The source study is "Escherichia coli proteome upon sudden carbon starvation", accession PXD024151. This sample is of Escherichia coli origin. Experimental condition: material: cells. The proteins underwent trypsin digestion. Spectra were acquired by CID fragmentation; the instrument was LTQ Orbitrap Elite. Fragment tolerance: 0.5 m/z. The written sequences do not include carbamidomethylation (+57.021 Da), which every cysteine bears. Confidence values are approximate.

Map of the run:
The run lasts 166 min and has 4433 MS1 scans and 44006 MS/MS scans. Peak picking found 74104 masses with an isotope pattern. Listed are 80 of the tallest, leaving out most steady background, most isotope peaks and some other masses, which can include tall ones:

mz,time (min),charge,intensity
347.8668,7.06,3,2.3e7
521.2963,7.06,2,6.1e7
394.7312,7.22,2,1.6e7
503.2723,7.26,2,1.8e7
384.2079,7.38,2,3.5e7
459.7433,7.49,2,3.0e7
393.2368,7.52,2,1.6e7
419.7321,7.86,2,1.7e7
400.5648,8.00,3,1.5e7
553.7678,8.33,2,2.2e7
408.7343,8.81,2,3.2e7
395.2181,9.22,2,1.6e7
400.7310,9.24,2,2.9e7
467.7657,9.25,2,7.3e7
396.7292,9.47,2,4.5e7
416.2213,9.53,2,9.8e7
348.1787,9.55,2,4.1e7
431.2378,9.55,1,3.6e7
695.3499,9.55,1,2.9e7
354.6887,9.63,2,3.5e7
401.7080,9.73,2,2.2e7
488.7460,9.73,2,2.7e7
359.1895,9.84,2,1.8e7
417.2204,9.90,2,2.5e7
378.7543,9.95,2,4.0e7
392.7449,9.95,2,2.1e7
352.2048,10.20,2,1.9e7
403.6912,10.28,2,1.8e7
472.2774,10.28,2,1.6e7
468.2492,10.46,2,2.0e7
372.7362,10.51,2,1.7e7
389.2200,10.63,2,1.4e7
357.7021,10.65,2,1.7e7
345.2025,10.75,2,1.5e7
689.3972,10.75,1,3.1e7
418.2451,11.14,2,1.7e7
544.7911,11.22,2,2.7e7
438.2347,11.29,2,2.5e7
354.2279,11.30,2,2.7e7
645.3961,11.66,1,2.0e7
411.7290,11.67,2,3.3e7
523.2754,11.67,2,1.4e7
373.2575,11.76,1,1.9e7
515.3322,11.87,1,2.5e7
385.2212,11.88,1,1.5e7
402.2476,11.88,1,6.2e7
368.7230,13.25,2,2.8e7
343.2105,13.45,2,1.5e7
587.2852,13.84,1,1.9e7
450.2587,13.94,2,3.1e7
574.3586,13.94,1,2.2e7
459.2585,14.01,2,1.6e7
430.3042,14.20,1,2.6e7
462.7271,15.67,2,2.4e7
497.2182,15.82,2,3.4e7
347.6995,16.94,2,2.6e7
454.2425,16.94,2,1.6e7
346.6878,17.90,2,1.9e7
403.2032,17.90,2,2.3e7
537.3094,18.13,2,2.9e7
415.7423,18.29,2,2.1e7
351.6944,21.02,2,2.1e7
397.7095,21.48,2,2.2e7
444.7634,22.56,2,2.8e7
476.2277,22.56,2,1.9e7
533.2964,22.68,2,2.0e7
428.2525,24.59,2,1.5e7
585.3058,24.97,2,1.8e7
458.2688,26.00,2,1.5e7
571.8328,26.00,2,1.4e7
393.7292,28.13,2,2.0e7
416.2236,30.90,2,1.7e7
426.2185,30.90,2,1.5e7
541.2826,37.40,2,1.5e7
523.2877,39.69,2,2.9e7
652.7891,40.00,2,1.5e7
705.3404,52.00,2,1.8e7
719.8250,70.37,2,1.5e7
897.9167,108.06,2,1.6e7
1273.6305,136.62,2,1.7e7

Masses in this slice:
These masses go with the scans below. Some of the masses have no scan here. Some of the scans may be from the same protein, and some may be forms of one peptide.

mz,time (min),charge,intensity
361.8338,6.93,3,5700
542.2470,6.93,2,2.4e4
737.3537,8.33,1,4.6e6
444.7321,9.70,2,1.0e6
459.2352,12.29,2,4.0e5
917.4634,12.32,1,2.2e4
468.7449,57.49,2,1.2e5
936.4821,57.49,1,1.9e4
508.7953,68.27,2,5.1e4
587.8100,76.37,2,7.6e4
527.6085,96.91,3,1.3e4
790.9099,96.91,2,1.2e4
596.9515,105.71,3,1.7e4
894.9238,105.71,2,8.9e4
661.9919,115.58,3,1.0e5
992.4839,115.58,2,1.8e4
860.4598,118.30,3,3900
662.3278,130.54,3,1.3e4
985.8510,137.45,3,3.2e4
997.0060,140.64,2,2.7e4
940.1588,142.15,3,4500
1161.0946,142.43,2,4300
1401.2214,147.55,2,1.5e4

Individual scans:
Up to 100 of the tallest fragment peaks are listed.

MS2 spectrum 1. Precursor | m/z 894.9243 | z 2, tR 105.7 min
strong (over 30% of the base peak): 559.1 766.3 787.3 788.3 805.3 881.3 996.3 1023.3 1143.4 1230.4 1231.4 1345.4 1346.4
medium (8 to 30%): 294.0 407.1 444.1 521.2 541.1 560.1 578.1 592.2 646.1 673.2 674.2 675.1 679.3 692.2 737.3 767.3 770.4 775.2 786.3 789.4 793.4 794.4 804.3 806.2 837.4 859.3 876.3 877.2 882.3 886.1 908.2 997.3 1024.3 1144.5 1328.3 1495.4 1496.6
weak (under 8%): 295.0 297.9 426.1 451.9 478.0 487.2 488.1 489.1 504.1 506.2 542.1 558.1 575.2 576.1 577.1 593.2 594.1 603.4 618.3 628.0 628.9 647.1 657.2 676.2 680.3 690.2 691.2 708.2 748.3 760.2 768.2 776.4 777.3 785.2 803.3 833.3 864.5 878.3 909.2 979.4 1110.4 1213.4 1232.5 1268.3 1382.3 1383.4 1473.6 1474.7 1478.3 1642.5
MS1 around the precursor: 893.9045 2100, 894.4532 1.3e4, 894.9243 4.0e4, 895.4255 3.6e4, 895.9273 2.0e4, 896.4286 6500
What each peak is: 294.0 [y2]; 407.1 [y3]; 521.2 [y4]; 592.2 [y5]; 679.3 [y6]; 766.3 [y7]; 881.3 [y8]; 996.3 [y9]; 1143.4 [y10]; 1230.4 [y11]; 1345.4 [y12]; 673.2 [y12++]; 1473.6 [y13]; 737.3 [y13++]; 837.4 [y15++]; 444.1 [b4]; 559.1 [b5]; 646.1 [b6]; 908.2 [b8]; 1023.3 [b9]; 1110.4 [b10]; 1268.3 [b12]; 1495.4 [b14]; 1642.5 [b15]; 504.1 [y4-NH3]; 575.2 [y5-NH3]; 748.3 [y7-H2O]; 979.4 [y9-NH3]; 1213.4 [y11-NH3]; 426.1 [b4-H2O]; 541.1 [b5-H2O]; 775.2 [b7-H2O]; 618.3 [a6]; 886.1 [prec-H2O++]; 560.1 [b5 isotope]; 647.1 [b6 isotope]; 680.3 [y6 isotope]; 767.3 [y7 isotope]; 882.3 [y8 isotope]; 909.2 [b8 isotope]; 997.3 [y9 isotope]; 1024.3 [b9 isotope]; 1144.5 [y10 isotope]; 1231.4 [y11 isotope]; 1346.4 [y12 isotope]; 1474.7 [y13 isotope]; 1496.6 [b14 isotope]
Proposed peptide: DSLKDSFDDSSANLFK
Estimated probability: 99%
Lower-ranked matches: nothing close
From: PTS system mannitol-specific EIICBA component (mtlA, P00550)

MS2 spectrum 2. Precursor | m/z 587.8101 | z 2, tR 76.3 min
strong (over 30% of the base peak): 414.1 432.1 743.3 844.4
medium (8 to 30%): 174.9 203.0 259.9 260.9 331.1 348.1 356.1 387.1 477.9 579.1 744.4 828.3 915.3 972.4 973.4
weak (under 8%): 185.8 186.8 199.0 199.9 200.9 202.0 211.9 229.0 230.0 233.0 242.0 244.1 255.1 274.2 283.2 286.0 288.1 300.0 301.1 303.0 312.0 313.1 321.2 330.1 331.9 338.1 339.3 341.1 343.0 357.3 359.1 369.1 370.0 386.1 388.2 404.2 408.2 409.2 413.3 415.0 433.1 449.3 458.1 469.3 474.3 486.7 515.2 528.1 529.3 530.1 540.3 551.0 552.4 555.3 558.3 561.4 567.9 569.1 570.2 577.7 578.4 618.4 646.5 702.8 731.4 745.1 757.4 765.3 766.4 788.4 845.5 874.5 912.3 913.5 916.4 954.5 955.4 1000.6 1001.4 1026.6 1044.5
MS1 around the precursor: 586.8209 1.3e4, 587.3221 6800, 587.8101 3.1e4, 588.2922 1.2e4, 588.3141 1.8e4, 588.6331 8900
What each peak is: 274.2 [y2]; 387.1 [y3]; 515.2 [y4]; 743.3 [y6]; 844.4 [y7]; 915.3 [y8]; 458.1 [y8++]; 972.4 [y9]; 203.0 [b2]; 259.9 [b3]; 331.1 [b4]; 432.1 [b5]; 788.4 [b8]; 369.1 [y3-H2O]; 414.1 [b5-H2O]; 303.0 [a4]; 174.9 [y1 or a2]; 388.2 [y3 isotope]; 415.0 [b5-H2O isotope]; 433.1 [b5 isotope]; 744.4 [y6 isotope]; 845.5 [y7 isotope]; 916.4 [y8 isotope]; 973.4 [y9 isotope]
Proposed peptide: AMGATPMQIVR
Estimated probability: 99%
Lower-ranked matches: nothing close
From: D-methionine transport system permease protein MetI (metI, Q8X800)

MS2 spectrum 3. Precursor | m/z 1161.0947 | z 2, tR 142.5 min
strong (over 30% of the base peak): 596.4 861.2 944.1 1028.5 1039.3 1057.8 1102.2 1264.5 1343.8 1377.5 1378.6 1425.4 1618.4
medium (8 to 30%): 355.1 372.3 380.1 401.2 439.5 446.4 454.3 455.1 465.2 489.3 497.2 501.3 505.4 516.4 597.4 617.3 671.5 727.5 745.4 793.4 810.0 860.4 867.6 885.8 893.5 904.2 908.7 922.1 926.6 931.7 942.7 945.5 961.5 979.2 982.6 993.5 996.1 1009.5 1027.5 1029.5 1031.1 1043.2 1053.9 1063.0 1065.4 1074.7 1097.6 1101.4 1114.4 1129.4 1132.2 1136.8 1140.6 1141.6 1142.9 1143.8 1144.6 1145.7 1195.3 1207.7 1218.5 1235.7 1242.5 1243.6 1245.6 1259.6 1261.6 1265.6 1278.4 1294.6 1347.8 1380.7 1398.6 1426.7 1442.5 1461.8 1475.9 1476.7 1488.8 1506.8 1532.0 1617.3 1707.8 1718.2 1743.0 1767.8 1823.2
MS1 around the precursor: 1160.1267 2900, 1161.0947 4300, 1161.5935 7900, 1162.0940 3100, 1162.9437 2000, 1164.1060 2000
What each peak is: 860.4 [y8]; 1207.7 [y11]; 1264.5 [y12]; 1377.5 [y13]; 1506.8 [y14]; 1707.8 [y16]; 501.3 [b5]; 944.1 [b9]; 1057.8 [b10]; 1114.4 [b11]; 1261.6 [b12]; 1461.8 [b14]; 1488.8 [y14-H2O]; 596.4 [b6-H2O]; 1243.6 [b12-H2O]; 1265.6 [y12 isotope]
Proposed peptide: ETAQAISNELGFTVRDDLGAIT
Estimated probability: 90%
Lower-ranked matches: nothing close
From: DNA-binding transcriptional repressor YiaJ (yiaJ, P37671)

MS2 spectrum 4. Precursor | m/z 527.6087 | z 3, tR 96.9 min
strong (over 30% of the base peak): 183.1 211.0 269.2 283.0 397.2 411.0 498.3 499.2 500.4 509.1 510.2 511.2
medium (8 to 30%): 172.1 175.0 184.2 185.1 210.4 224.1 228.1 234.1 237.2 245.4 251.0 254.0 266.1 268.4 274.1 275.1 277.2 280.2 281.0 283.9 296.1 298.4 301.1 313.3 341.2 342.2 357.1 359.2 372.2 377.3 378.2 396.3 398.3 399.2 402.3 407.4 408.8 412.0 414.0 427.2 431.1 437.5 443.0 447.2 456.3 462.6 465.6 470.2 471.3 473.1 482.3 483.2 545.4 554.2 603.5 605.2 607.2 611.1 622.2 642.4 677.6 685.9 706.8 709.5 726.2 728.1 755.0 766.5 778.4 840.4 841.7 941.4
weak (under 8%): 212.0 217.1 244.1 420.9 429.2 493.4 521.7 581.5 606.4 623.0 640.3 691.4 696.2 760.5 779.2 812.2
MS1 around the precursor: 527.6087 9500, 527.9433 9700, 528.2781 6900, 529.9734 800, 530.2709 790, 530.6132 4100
What each peak is: 175.0 [y1]; 274.1 [y2]; 411.0 [y3]; 498.3 [y4]; 611.1 [y5]; 726.2 [y6]; 840.4 [y7]; 420.9 [y7++]; 941.4 [y8]; 471.3 [y8++]; 642.4 [y12++]; 685.9 [y13++]; 211.0 [b2]; 640.3 [b7]; 183.1 [a2]; 521.7 [prec-H2O+++]
Proposed peptide: PLSAGDVTNDLSHVR
Estimated probability: 99%
Lower-ranked matches: nothing close
From: PTS system mannitol-specific EIICBA component (mtlA, P00550)

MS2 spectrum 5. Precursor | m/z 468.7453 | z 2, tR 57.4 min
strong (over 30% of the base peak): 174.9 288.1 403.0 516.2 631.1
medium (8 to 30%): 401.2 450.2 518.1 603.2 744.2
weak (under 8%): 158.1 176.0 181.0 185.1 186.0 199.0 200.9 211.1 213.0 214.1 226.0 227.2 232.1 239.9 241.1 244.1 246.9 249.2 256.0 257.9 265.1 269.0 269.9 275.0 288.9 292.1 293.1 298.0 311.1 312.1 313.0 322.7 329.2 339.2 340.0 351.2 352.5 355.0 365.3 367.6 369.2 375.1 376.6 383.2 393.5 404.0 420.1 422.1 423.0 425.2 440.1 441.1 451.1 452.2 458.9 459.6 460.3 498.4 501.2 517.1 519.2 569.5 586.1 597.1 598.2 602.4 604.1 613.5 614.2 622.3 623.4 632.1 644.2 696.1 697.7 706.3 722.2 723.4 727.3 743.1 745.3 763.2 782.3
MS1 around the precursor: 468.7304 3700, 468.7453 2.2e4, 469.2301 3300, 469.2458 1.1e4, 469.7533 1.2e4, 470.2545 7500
What each peak is: 174.9 [y1]; 288.1 [y2]; 401.2 [y3]; 516.2 [y4]; 644.2 [y5]; 293.1 [b2]; 158.1 [y1-NH3]; 275.0 [b2-H2O]; 403.0 [b3-H2O]; 518.1 [b4-H2O]; 631.1 [b5-H2O]; 744.2 [b6-H2O]; 265.1 [a2]; 517.1 [y4 isotope]; 519.2 [b4-H2O isotope]
Proposed peptide: EYQDIIR
Estimated probability: 99%
Lower-ranked matches: nothing close
From: Cell division protein ZipA (zipA, Q8X492)

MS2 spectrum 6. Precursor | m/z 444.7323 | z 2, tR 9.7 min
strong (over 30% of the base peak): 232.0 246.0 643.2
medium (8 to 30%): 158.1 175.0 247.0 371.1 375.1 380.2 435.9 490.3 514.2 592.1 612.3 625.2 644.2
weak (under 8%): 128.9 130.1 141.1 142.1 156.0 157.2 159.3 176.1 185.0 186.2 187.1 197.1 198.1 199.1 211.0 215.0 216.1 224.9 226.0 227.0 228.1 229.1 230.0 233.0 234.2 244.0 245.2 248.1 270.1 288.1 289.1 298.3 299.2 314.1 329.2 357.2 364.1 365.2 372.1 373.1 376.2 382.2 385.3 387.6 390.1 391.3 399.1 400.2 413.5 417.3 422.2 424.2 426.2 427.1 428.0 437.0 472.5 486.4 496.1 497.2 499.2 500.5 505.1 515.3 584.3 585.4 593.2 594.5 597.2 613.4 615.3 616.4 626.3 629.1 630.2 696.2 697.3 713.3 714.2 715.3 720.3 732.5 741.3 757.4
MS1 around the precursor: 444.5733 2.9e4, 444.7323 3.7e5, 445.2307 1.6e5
What each peak is: 175.0 [y1]; 246.0 [y2]; 375.1 [y3]; 490.3 [y4]; 380.2 [y6++]; 399.1 [b3]; 514.2 [b4]; 643.2 [b5]; 714.2 [b6]; 496.1 [b4-H2O]; 625.2 [b5-H2O]; 215.0 [a2]; 371.1 [a3]; 435.9 [prec-H2O++]; 376.2 [y3 isotope]; 515.3 [b4 isotope]; 644.2 [b5 isotope]; 715.3 [b6 isotope]
Proposed peptide: ELRDEAR
Estimated probability: 98%
Lower-ranked matches: nothing close
From: Long-chain-fatty-acid--CoA ligase (fadD, P69451)

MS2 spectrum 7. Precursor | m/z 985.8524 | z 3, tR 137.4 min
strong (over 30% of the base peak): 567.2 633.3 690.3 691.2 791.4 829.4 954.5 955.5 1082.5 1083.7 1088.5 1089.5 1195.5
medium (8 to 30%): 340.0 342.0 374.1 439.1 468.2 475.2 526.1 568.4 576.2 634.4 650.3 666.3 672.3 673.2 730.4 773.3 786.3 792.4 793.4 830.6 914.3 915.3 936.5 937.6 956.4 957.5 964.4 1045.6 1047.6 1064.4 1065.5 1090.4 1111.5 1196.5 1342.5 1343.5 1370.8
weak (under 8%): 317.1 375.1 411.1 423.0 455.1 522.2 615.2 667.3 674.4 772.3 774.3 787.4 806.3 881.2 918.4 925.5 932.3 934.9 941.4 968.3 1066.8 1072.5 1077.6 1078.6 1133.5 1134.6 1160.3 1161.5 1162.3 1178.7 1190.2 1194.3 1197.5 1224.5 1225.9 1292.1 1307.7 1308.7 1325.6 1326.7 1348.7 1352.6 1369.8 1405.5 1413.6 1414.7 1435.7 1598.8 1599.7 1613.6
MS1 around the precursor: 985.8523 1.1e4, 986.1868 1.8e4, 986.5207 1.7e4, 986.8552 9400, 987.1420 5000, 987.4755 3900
What each peak is: 317.1 [y3]; 374.1 [y4]; 475.2 [y5]; 576.2 [y6]; 633.3 [y7]; 690.3 [y8]; 791.4 [y9]; 954.5 [y10]; 1082.5 [y11]; 1195.5 [y12]; 1342.5 [y13]; 1413.6 [y14]; 1348.7 [y25++]; 423.0 [b3]; 522.2 [b4]; 650.3 [b5]; 439.1 [b7++]; 1088.5 [b9]; 1613.6 [b14]; 1133.5 [b19++]; 1369.8 [b25++]; 615.2 [y7-H2O]; 673.2 [y8-NH3]; 773.3 [y9-H2O]; 1064.4 [y11-H2O]; 1065.5 [y11-NH3]; 672.3 [y8-H2O or y13++]; 634.4 [y7 isotope]; 674.4 [y8-NH3 isotope]; 691.2 [y8 isotope]; 792.4 [y9 isotope]; 955.5 [y10 isotope]; 1089.5 [b9 isotope]; 1196.5 [y12 isotope]; 1343.5 [y13 isotope]; 1414.7 [y14 isotope]
Proposed peptide: MQYVKPELVPEDLAFLQYTGGTTGVAK
Estimated probability: 99%
Lower-ranked matches: nothing close
From: Long-chain-fatty-acid--CoA ligase (fadD, P69451)

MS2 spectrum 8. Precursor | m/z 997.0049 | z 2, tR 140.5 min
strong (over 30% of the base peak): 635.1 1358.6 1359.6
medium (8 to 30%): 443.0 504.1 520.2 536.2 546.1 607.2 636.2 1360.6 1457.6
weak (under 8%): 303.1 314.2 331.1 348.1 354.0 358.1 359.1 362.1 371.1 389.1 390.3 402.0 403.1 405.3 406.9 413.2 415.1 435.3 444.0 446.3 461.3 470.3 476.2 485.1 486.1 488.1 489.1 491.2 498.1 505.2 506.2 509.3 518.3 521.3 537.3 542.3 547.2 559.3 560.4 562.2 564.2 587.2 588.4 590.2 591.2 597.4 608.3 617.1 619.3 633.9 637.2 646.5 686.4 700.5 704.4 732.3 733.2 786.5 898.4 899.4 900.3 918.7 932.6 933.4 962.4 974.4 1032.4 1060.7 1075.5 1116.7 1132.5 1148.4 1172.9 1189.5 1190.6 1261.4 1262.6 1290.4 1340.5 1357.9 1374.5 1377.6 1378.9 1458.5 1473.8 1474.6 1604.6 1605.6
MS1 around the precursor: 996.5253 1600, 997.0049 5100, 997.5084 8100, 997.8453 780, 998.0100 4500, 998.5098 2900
What each peak is: 520.2 [y5]; 619.3 [y6]; 962.4 [y9]; 1075.5 [y10]; 1358.6 [y13]; 1457.6 [y14]; 1604.6 [y15]; 389.1 [b4]; 536.2 [b5]; 635.1 [b6]; 1261.4 [b12]; 1374.5 [b13]; 518.3 [b5-H2O]; 617.1 [b6-H2O]; 607.2 [a6]; 521.3 [y5 isotope]; 537.3 [b5 isotope]; 636.2 [b6 isotope]; 1262.6 [b12 isotope]; 1359.6 [y13 isotope]; 1458.5 [y14 isotope]
Proposed peptide: MGAEFVPADLTELVSSQAK
Estimated probability: 99%
Lower-ranked matches: nothing close
From: Uncharacterized protein YbjS (ybjS, P75821)

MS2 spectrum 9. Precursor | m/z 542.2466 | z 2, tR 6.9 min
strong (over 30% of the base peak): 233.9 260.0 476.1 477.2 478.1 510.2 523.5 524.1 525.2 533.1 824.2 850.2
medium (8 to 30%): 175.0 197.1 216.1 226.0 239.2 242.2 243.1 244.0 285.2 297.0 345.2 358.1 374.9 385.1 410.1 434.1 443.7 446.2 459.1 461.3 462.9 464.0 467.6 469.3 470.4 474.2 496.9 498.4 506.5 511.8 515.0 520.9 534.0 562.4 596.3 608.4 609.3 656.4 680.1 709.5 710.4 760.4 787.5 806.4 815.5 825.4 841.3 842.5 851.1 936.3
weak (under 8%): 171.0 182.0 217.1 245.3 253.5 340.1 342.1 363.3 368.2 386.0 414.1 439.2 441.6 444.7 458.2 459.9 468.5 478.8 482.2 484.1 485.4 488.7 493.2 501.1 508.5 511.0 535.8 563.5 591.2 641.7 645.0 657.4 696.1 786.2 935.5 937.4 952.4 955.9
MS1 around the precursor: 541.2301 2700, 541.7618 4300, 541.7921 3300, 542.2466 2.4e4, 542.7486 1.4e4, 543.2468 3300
What each peak is: 233.9 [y2]; 434.1 [y4]; 562.4 [y5]; 824.2 [y7]; 952.4 [y8]; 477.2 [y8++]; 260.0 [b2]; 374.9 [b3]; 850.2 [b7]; 216.1 [y2-H2O]; 358.1 [b3-NH3]; 533.1 [prec-H2O++]; 825.4 [y7 isotope]; 851.1 [b7 isotope]
Proposed peptide: MQDM(ox)KAESK
Estimated probability: 99%
Lower-ranked matches: nothing close
From: PTS system mannitol-specific EIICBA component (mtlA, P00550)

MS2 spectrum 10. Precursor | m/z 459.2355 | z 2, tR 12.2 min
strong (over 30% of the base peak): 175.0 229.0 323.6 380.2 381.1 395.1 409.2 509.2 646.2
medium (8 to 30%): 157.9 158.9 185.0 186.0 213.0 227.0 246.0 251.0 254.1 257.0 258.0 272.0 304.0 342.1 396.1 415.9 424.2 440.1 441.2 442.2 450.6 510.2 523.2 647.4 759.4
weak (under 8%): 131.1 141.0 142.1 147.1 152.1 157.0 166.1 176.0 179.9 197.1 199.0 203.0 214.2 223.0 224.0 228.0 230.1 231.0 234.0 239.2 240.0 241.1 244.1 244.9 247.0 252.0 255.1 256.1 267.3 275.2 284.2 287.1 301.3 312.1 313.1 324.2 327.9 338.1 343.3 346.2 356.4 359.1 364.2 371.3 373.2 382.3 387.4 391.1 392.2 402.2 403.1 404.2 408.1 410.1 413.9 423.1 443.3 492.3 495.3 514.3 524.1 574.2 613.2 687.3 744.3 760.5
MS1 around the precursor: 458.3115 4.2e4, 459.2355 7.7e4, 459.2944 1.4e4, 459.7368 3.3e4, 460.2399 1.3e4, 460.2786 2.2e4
What each peak is: 175.0 [y1]; 338.1 [y2]; 395.1 [y3]; 509.2 [y4]; 646.2 [y5]; 323.6 [y5++]; 759.4 [y6]; 380.2 [y6++]; 415.9 [y7++]; 272.0 [b3]; 409.2 [b4]; 523.2 [b5]; 157.0 [y1-H2O]; 157.9 [y1-NH3]; 141.0 [b2-H2O]; 254.1 [b3-H2O]; 391.1 [b4-H2O]; 131.1 [a2]; 244.1 [a3]; 396.1 [y3 isotope]; 410.1 [b4 isotope]; 510.2 [y4 isotope]; 524.1 [b5 isotope]; 647.4 [y5 isotope]; 760.5 [y6 isotope]
Proposed peptide: SALHNGYR
Estimated probability: 99%
Lower-ranked matches: nothing close
From: Long-chain-fatty-acid--CoA ligase (fadD, P69451)

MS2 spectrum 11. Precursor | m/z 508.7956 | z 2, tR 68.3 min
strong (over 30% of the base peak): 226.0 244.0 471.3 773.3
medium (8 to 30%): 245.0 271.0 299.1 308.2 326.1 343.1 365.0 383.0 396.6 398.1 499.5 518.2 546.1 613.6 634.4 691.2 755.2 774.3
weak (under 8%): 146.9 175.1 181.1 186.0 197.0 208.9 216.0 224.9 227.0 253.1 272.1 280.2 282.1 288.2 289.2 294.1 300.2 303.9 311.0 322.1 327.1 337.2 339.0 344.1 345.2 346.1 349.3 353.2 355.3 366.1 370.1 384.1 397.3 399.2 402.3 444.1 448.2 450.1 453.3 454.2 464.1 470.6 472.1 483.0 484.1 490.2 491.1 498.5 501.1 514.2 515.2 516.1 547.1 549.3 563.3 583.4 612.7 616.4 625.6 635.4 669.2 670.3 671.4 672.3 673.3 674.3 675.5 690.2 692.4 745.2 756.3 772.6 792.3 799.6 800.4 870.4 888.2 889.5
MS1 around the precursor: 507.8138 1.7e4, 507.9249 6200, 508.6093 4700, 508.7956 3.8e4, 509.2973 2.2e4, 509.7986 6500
What each peak is: 244.0 [y2]; 343.1 [y3]; 471.3 [y4]; 634.4 [y5]; 691.2 [y6]; 792.3 [y7]; 396.6 [y7++]; 224.9 [b2]; 326.1 [b3]; 383.0 [b4]; 546.1 [b5]; 773.3 [b7]; 870.4 [b8]; 226.0 [y2-H2O]; 365.0 [b4-H2O]; 755.2 [b7-H2O]; 197.0 [a2]; 518.2 [a5]; 499.5 [prec-H2O++]; 384.1 [b4 isotope]; 472.1 [y4 isotope]; 547.1 [b5 isotope]; 635.4 [y5 isotope]; 692.4 [y6 isotope]
Proposed peptide: (pyro)-QLTGYKVPK
Estimated probability: 99%
Lower-ranked matches: nothing close
From: Long-chain-fatty-acid--CoA ligase (fadD, P69451)

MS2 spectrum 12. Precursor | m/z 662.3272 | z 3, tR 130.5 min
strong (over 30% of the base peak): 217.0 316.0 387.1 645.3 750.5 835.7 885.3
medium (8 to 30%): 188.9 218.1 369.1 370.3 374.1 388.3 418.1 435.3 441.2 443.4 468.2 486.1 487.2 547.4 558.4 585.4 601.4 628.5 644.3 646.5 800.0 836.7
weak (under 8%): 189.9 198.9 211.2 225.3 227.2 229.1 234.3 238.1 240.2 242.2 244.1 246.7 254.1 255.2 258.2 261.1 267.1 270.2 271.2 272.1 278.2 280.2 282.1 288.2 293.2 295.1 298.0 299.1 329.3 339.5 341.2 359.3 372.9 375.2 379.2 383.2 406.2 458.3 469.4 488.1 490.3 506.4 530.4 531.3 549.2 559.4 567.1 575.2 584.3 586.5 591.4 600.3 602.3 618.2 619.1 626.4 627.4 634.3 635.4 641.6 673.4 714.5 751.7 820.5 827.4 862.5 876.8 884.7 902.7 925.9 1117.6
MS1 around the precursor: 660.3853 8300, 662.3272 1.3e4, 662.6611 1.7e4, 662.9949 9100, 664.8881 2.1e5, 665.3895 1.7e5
What each peak is: none made
Proposed peptide: no confident match

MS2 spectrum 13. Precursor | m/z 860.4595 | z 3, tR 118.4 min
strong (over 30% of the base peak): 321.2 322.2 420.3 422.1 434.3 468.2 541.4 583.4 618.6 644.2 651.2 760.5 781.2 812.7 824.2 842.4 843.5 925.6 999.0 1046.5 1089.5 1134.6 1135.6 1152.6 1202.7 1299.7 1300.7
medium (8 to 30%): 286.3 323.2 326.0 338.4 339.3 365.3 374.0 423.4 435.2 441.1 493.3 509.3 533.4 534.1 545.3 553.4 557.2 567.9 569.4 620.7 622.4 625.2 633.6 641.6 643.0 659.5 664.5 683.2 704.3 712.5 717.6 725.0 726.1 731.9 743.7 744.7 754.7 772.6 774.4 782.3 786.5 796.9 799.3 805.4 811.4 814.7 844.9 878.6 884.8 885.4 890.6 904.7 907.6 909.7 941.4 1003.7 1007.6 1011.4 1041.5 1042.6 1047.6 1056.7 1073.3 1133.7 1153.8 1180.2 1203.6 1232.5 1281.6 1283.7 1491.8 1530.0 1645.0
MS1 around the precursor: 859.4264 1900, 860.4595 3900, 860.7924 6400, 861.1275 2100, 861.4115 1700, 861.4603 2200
What each peak is: 434.3 [y3]; 533.4 [y4]; 760.5 [y6]; 1089.5 [y9]; 545.3 [y9++]; 1202.7 [y10]; 1299.7 [y11]; 885.4 [y15++]; 999.0 [y18++]; 1056.7 [y19++]; 468.2 [b4]; 583.4 [b5]; 925.6 [b9]; 1152.6 [b11]; 567.9 [b11-H2O++]; 1203.6 [y10 isotope]
Proposed peptide: (pyro)-QKVEDGLGDLNKPLSNQNLVTWK
Estimated probability: 99%
Lower-ranked matches: nothing close
From: Uncharacterized protein YadE (yadE, P31666)

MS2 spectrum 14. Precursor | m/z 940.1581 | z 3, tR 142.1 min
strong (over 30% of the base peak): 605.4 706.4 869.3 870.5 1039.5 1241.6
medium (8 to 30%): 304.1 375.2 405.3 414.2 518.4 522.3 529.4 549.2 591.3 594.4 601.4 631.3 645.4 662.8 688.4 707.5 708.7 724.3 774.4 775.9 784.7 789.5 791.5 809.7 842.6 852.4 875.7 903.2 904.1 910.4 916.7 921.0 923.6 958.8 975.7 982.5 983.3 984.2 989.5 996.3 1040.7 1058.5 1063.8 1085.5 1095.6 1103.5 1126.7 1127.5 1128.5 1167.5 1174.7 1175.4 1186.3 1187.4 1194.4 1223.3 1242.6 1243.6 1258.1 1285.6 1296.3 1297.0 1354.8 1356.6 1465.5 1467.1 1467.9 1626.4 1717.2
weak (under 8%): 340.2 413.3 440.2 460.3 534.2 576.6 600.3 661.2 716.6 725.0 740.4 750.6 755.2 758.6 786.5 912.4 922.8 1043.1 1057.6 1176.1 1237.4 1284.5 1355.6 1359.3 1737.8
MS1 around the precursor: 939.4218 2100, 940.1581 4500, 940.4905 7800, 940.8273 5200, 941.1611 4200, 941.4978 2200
What each peak is: 405.3 [y3]; 518.4 [y4]; 605.4 [y5]; 706.4 [y6]; 982.5 [y8]; 1039.5 [y9]; 1126.7 [y10]; 1241.6 [y11]; 1354.8 [y12]; 1296.3 [y23++]; 989.5 [b9]; 975.7 [b18++]; 1258.1 [b23++]; 688.4 [y6-H2O]; 1174.7 [y21-H2O++]; 789.5 [b7 or b14++]; 707.5 [y6 isotope]; 983.3 [y8 isotope]; 1040.7 [y9 isotope]; 1242.6 [y11 isotope]
Proposed peptide: QVPQAQHISLTNFLDSGLYTSLTER
Estimated probability: 99%
Lower-ranked matches: nothing close
From: PTS system mannitol-specific EIICBA component (mtlA, P00550)

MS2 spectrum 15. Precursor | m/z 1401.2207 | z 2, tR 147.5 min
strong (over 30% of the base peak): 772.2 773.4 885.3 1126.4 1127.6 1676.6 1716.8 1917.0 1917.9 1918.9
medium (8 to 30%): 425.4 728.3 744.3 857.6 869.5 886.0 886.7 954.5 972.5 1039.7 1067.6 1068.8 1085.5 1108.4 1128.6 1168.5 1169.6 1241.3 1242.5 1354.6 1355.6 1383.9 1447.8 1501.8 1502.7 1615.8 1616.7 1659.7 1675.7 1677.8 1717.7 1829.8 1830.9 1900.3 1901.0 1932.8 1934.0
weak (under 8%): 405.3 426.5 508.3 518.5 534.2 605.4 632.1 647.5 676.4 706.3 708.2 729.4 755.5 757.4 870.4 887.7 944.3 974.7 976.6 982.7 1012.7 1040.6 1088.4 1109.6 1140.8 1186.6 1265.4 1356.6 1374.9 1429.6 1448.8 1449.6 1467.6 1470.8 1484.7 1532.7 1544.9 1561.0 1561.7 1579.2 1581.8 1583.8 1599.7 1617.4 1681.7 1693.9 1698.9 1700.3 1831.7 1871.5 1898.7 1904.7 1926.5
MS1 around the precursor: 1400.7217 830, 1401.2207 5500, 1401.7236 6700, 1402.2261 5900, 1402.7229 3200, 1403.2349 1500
Against scan 14, the neutral mass is about 17.03 Da lighter. Recurring here: that scan's y3, y5, y6, y10 and y12. Shifted by that mass: scan 14's b9 to 972.5.
What each peak is: 405.3 [y3]; 605.4 [y5]; 706.3 [y6]; 869.5 [y7]; 1126.4 [y10]; 1354.6 [y12]; 1501.8 [y13]; 1615.8 [y14]; 1716.8 [y15]; 1829.8 [y16]; 1917.0 [y17]; 772.2 [b7]; 885.3 [b8]; 972.5 [b9]; 1085.5 [b10]; 1186.6 [b11]; 1447.8 [b13]; 1675.7 [b15]; 1932.8 [b18]; 1108.4 [y10-H2O]; 1484.7 [y13-NH3]; 1698.9 [y15-H2O]; 954.5 [b9-H2O]; 1067.6 [b10-H2O]; 1168.5 [b11-H2O]; 1429.6 [b13-H2O]; 744.3 [a7]; 857.6 [a8]; 1532.7 [a14]; 1039.7 [y9 or b19-H2O++]; 870.4 [y7 isotope]; 1068.8 [b10-H2O isotope]; 1127.6 [y10 isotope]; 1355.6 [y12 isotope]; 1448.8 [b13 isotope]; 1502.7 [y13 isotope]; 1616.7 [y14 isotope]; 1717.7 [y15 isotope]; 1830.9 [y16 isotope]; 1917.9 [y17 isotope]; 1934.0 [b18 isotope]
Proposed peptide: (pyro)-QVPQAQHISLTNFLDSGLYTSLTER
Estimated probability: 99%
Lower-ranked matches: nothing close
From: PTS system mannitol-specific EIICBA component (mtlA, P00550)

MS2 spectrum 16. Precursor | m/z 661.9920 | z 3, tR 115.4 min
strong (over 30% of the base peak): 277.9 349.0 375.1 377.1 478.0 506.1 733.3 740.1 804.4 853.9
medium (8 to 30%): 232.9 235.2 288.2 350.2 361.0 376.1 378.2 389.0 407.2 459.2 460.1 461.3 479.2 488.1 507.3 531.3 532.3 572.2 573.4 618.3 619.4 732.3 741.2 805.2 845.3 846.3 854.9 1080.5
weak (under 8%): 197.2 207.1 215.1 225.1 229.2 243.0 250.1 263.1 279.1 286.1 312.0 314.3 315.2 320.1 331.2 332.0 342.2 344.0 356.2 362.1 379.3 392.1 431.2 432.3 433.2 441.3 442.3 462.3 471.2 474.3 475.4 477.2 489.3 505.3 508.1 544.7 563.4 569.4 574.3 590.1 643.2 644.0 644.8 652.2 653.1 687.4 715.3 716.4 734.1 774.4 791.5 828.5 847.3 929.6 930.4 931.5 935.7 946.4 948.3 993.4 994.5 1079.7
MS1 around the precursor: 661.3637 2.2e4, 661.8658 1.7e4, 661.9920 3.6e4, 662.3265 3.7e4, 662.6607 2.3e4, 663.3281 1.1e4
What each peak is: 432.3 [y3]; 740.1 [y12++]; 804.4 [y13++]; 853.9 [y14++]; 277.9 [b3]; 377.1 [b4]; 506.1 [b5]; 732.3 [b7]; 488.1 [b5-H2O]; 250.1 [a3]; 846.3 [b15-NH3++ or b15-H2O++]; 378.2 [b4 isotope]; 489.3 [b5-H2O isotope]; 507.3 [b5 isotope]
Proposed peptide: GGYVEPEYVQAMLDREK
Estimated probability: 99%
Lower-ranked matches: nothing close
From: PTS system mannitol-specific EIICBA component (mtlA, P00550)

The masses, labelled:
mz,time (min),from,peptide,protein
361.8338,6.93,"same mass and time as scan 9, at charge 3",MQDM(ox)KAESK,mtlA
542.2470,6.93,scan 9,MQDM(ox)KAESK,mtlA
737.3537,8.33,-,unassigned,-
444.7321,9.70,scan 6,ELRDEAR,fadD
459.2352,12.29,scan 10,SALHNGYR,fadD
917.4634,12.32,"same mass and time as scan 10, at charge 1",SALHNGYR,fadD
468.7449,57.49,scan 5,EYQDIIR,zipA
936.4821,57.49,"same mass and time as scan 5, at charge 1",EYQDIIR,zipA
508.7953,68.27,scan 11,(pyro)-QLTGYKVPK,fadD
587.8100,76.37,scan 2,AMGATPMQIVR,metI
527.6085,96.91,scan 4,PLSAGDVTNDLSHVR,mtlA
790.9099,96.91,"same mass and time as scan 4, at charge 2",PLSAGDVTNDLSHVR,mtlA
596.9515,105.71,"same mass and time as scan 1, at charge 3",DSLKDSFDDSSANLFK,mtlA
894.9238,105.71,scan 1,DSLKDSFDDSSANLFK,mtlA
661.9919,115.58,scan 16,GGYVEPEYVQAMLDREK,mtlA
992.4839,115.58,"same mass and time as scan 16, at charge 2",GGYVEPEYVQAMLDREK,mtlA
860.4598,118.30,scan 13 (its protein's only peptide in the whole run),(pyro)-QKVEDGLGDLNKPLSNQNLVTWK,yadE (rests on one peptide)
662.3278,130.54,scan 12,unassigned,-
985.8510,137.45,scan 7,MQYVKPELVPEDLAFLQYTGGTTGVAK,fadD
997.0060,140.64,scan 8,MGAEFVPADLTELVSSQAK,ybjS
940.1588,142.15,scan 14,QVPQAQHISLTNFLDSGLYTSLTER,mtlA
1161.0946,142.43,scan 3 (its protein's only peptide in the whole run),ETAQAISNELGFTVRDDLGAIT,yiaJ (rests on one peptide)
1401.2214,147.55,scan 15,(pyro)-QVPQAQHISLTNFLDSGLYTSLTER,mtlA

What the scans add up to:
- Scans 1, 4, 9, 14, 15 and 16: 5 peptides of PTS system mannitol-specific EIICBA component (mtlA, P00550). These scans cover residues 352-360, 364-378, 440-464, 480-495 and 524-540 of its 637 residues.
- Scans 6, 7, 10 and 11: 4 peptides of Long-chain-fatty-acid--CoA ligase (fadD, P69451). These scans cover residues 188-222, 520-528 and 548-554 of its 561 residues.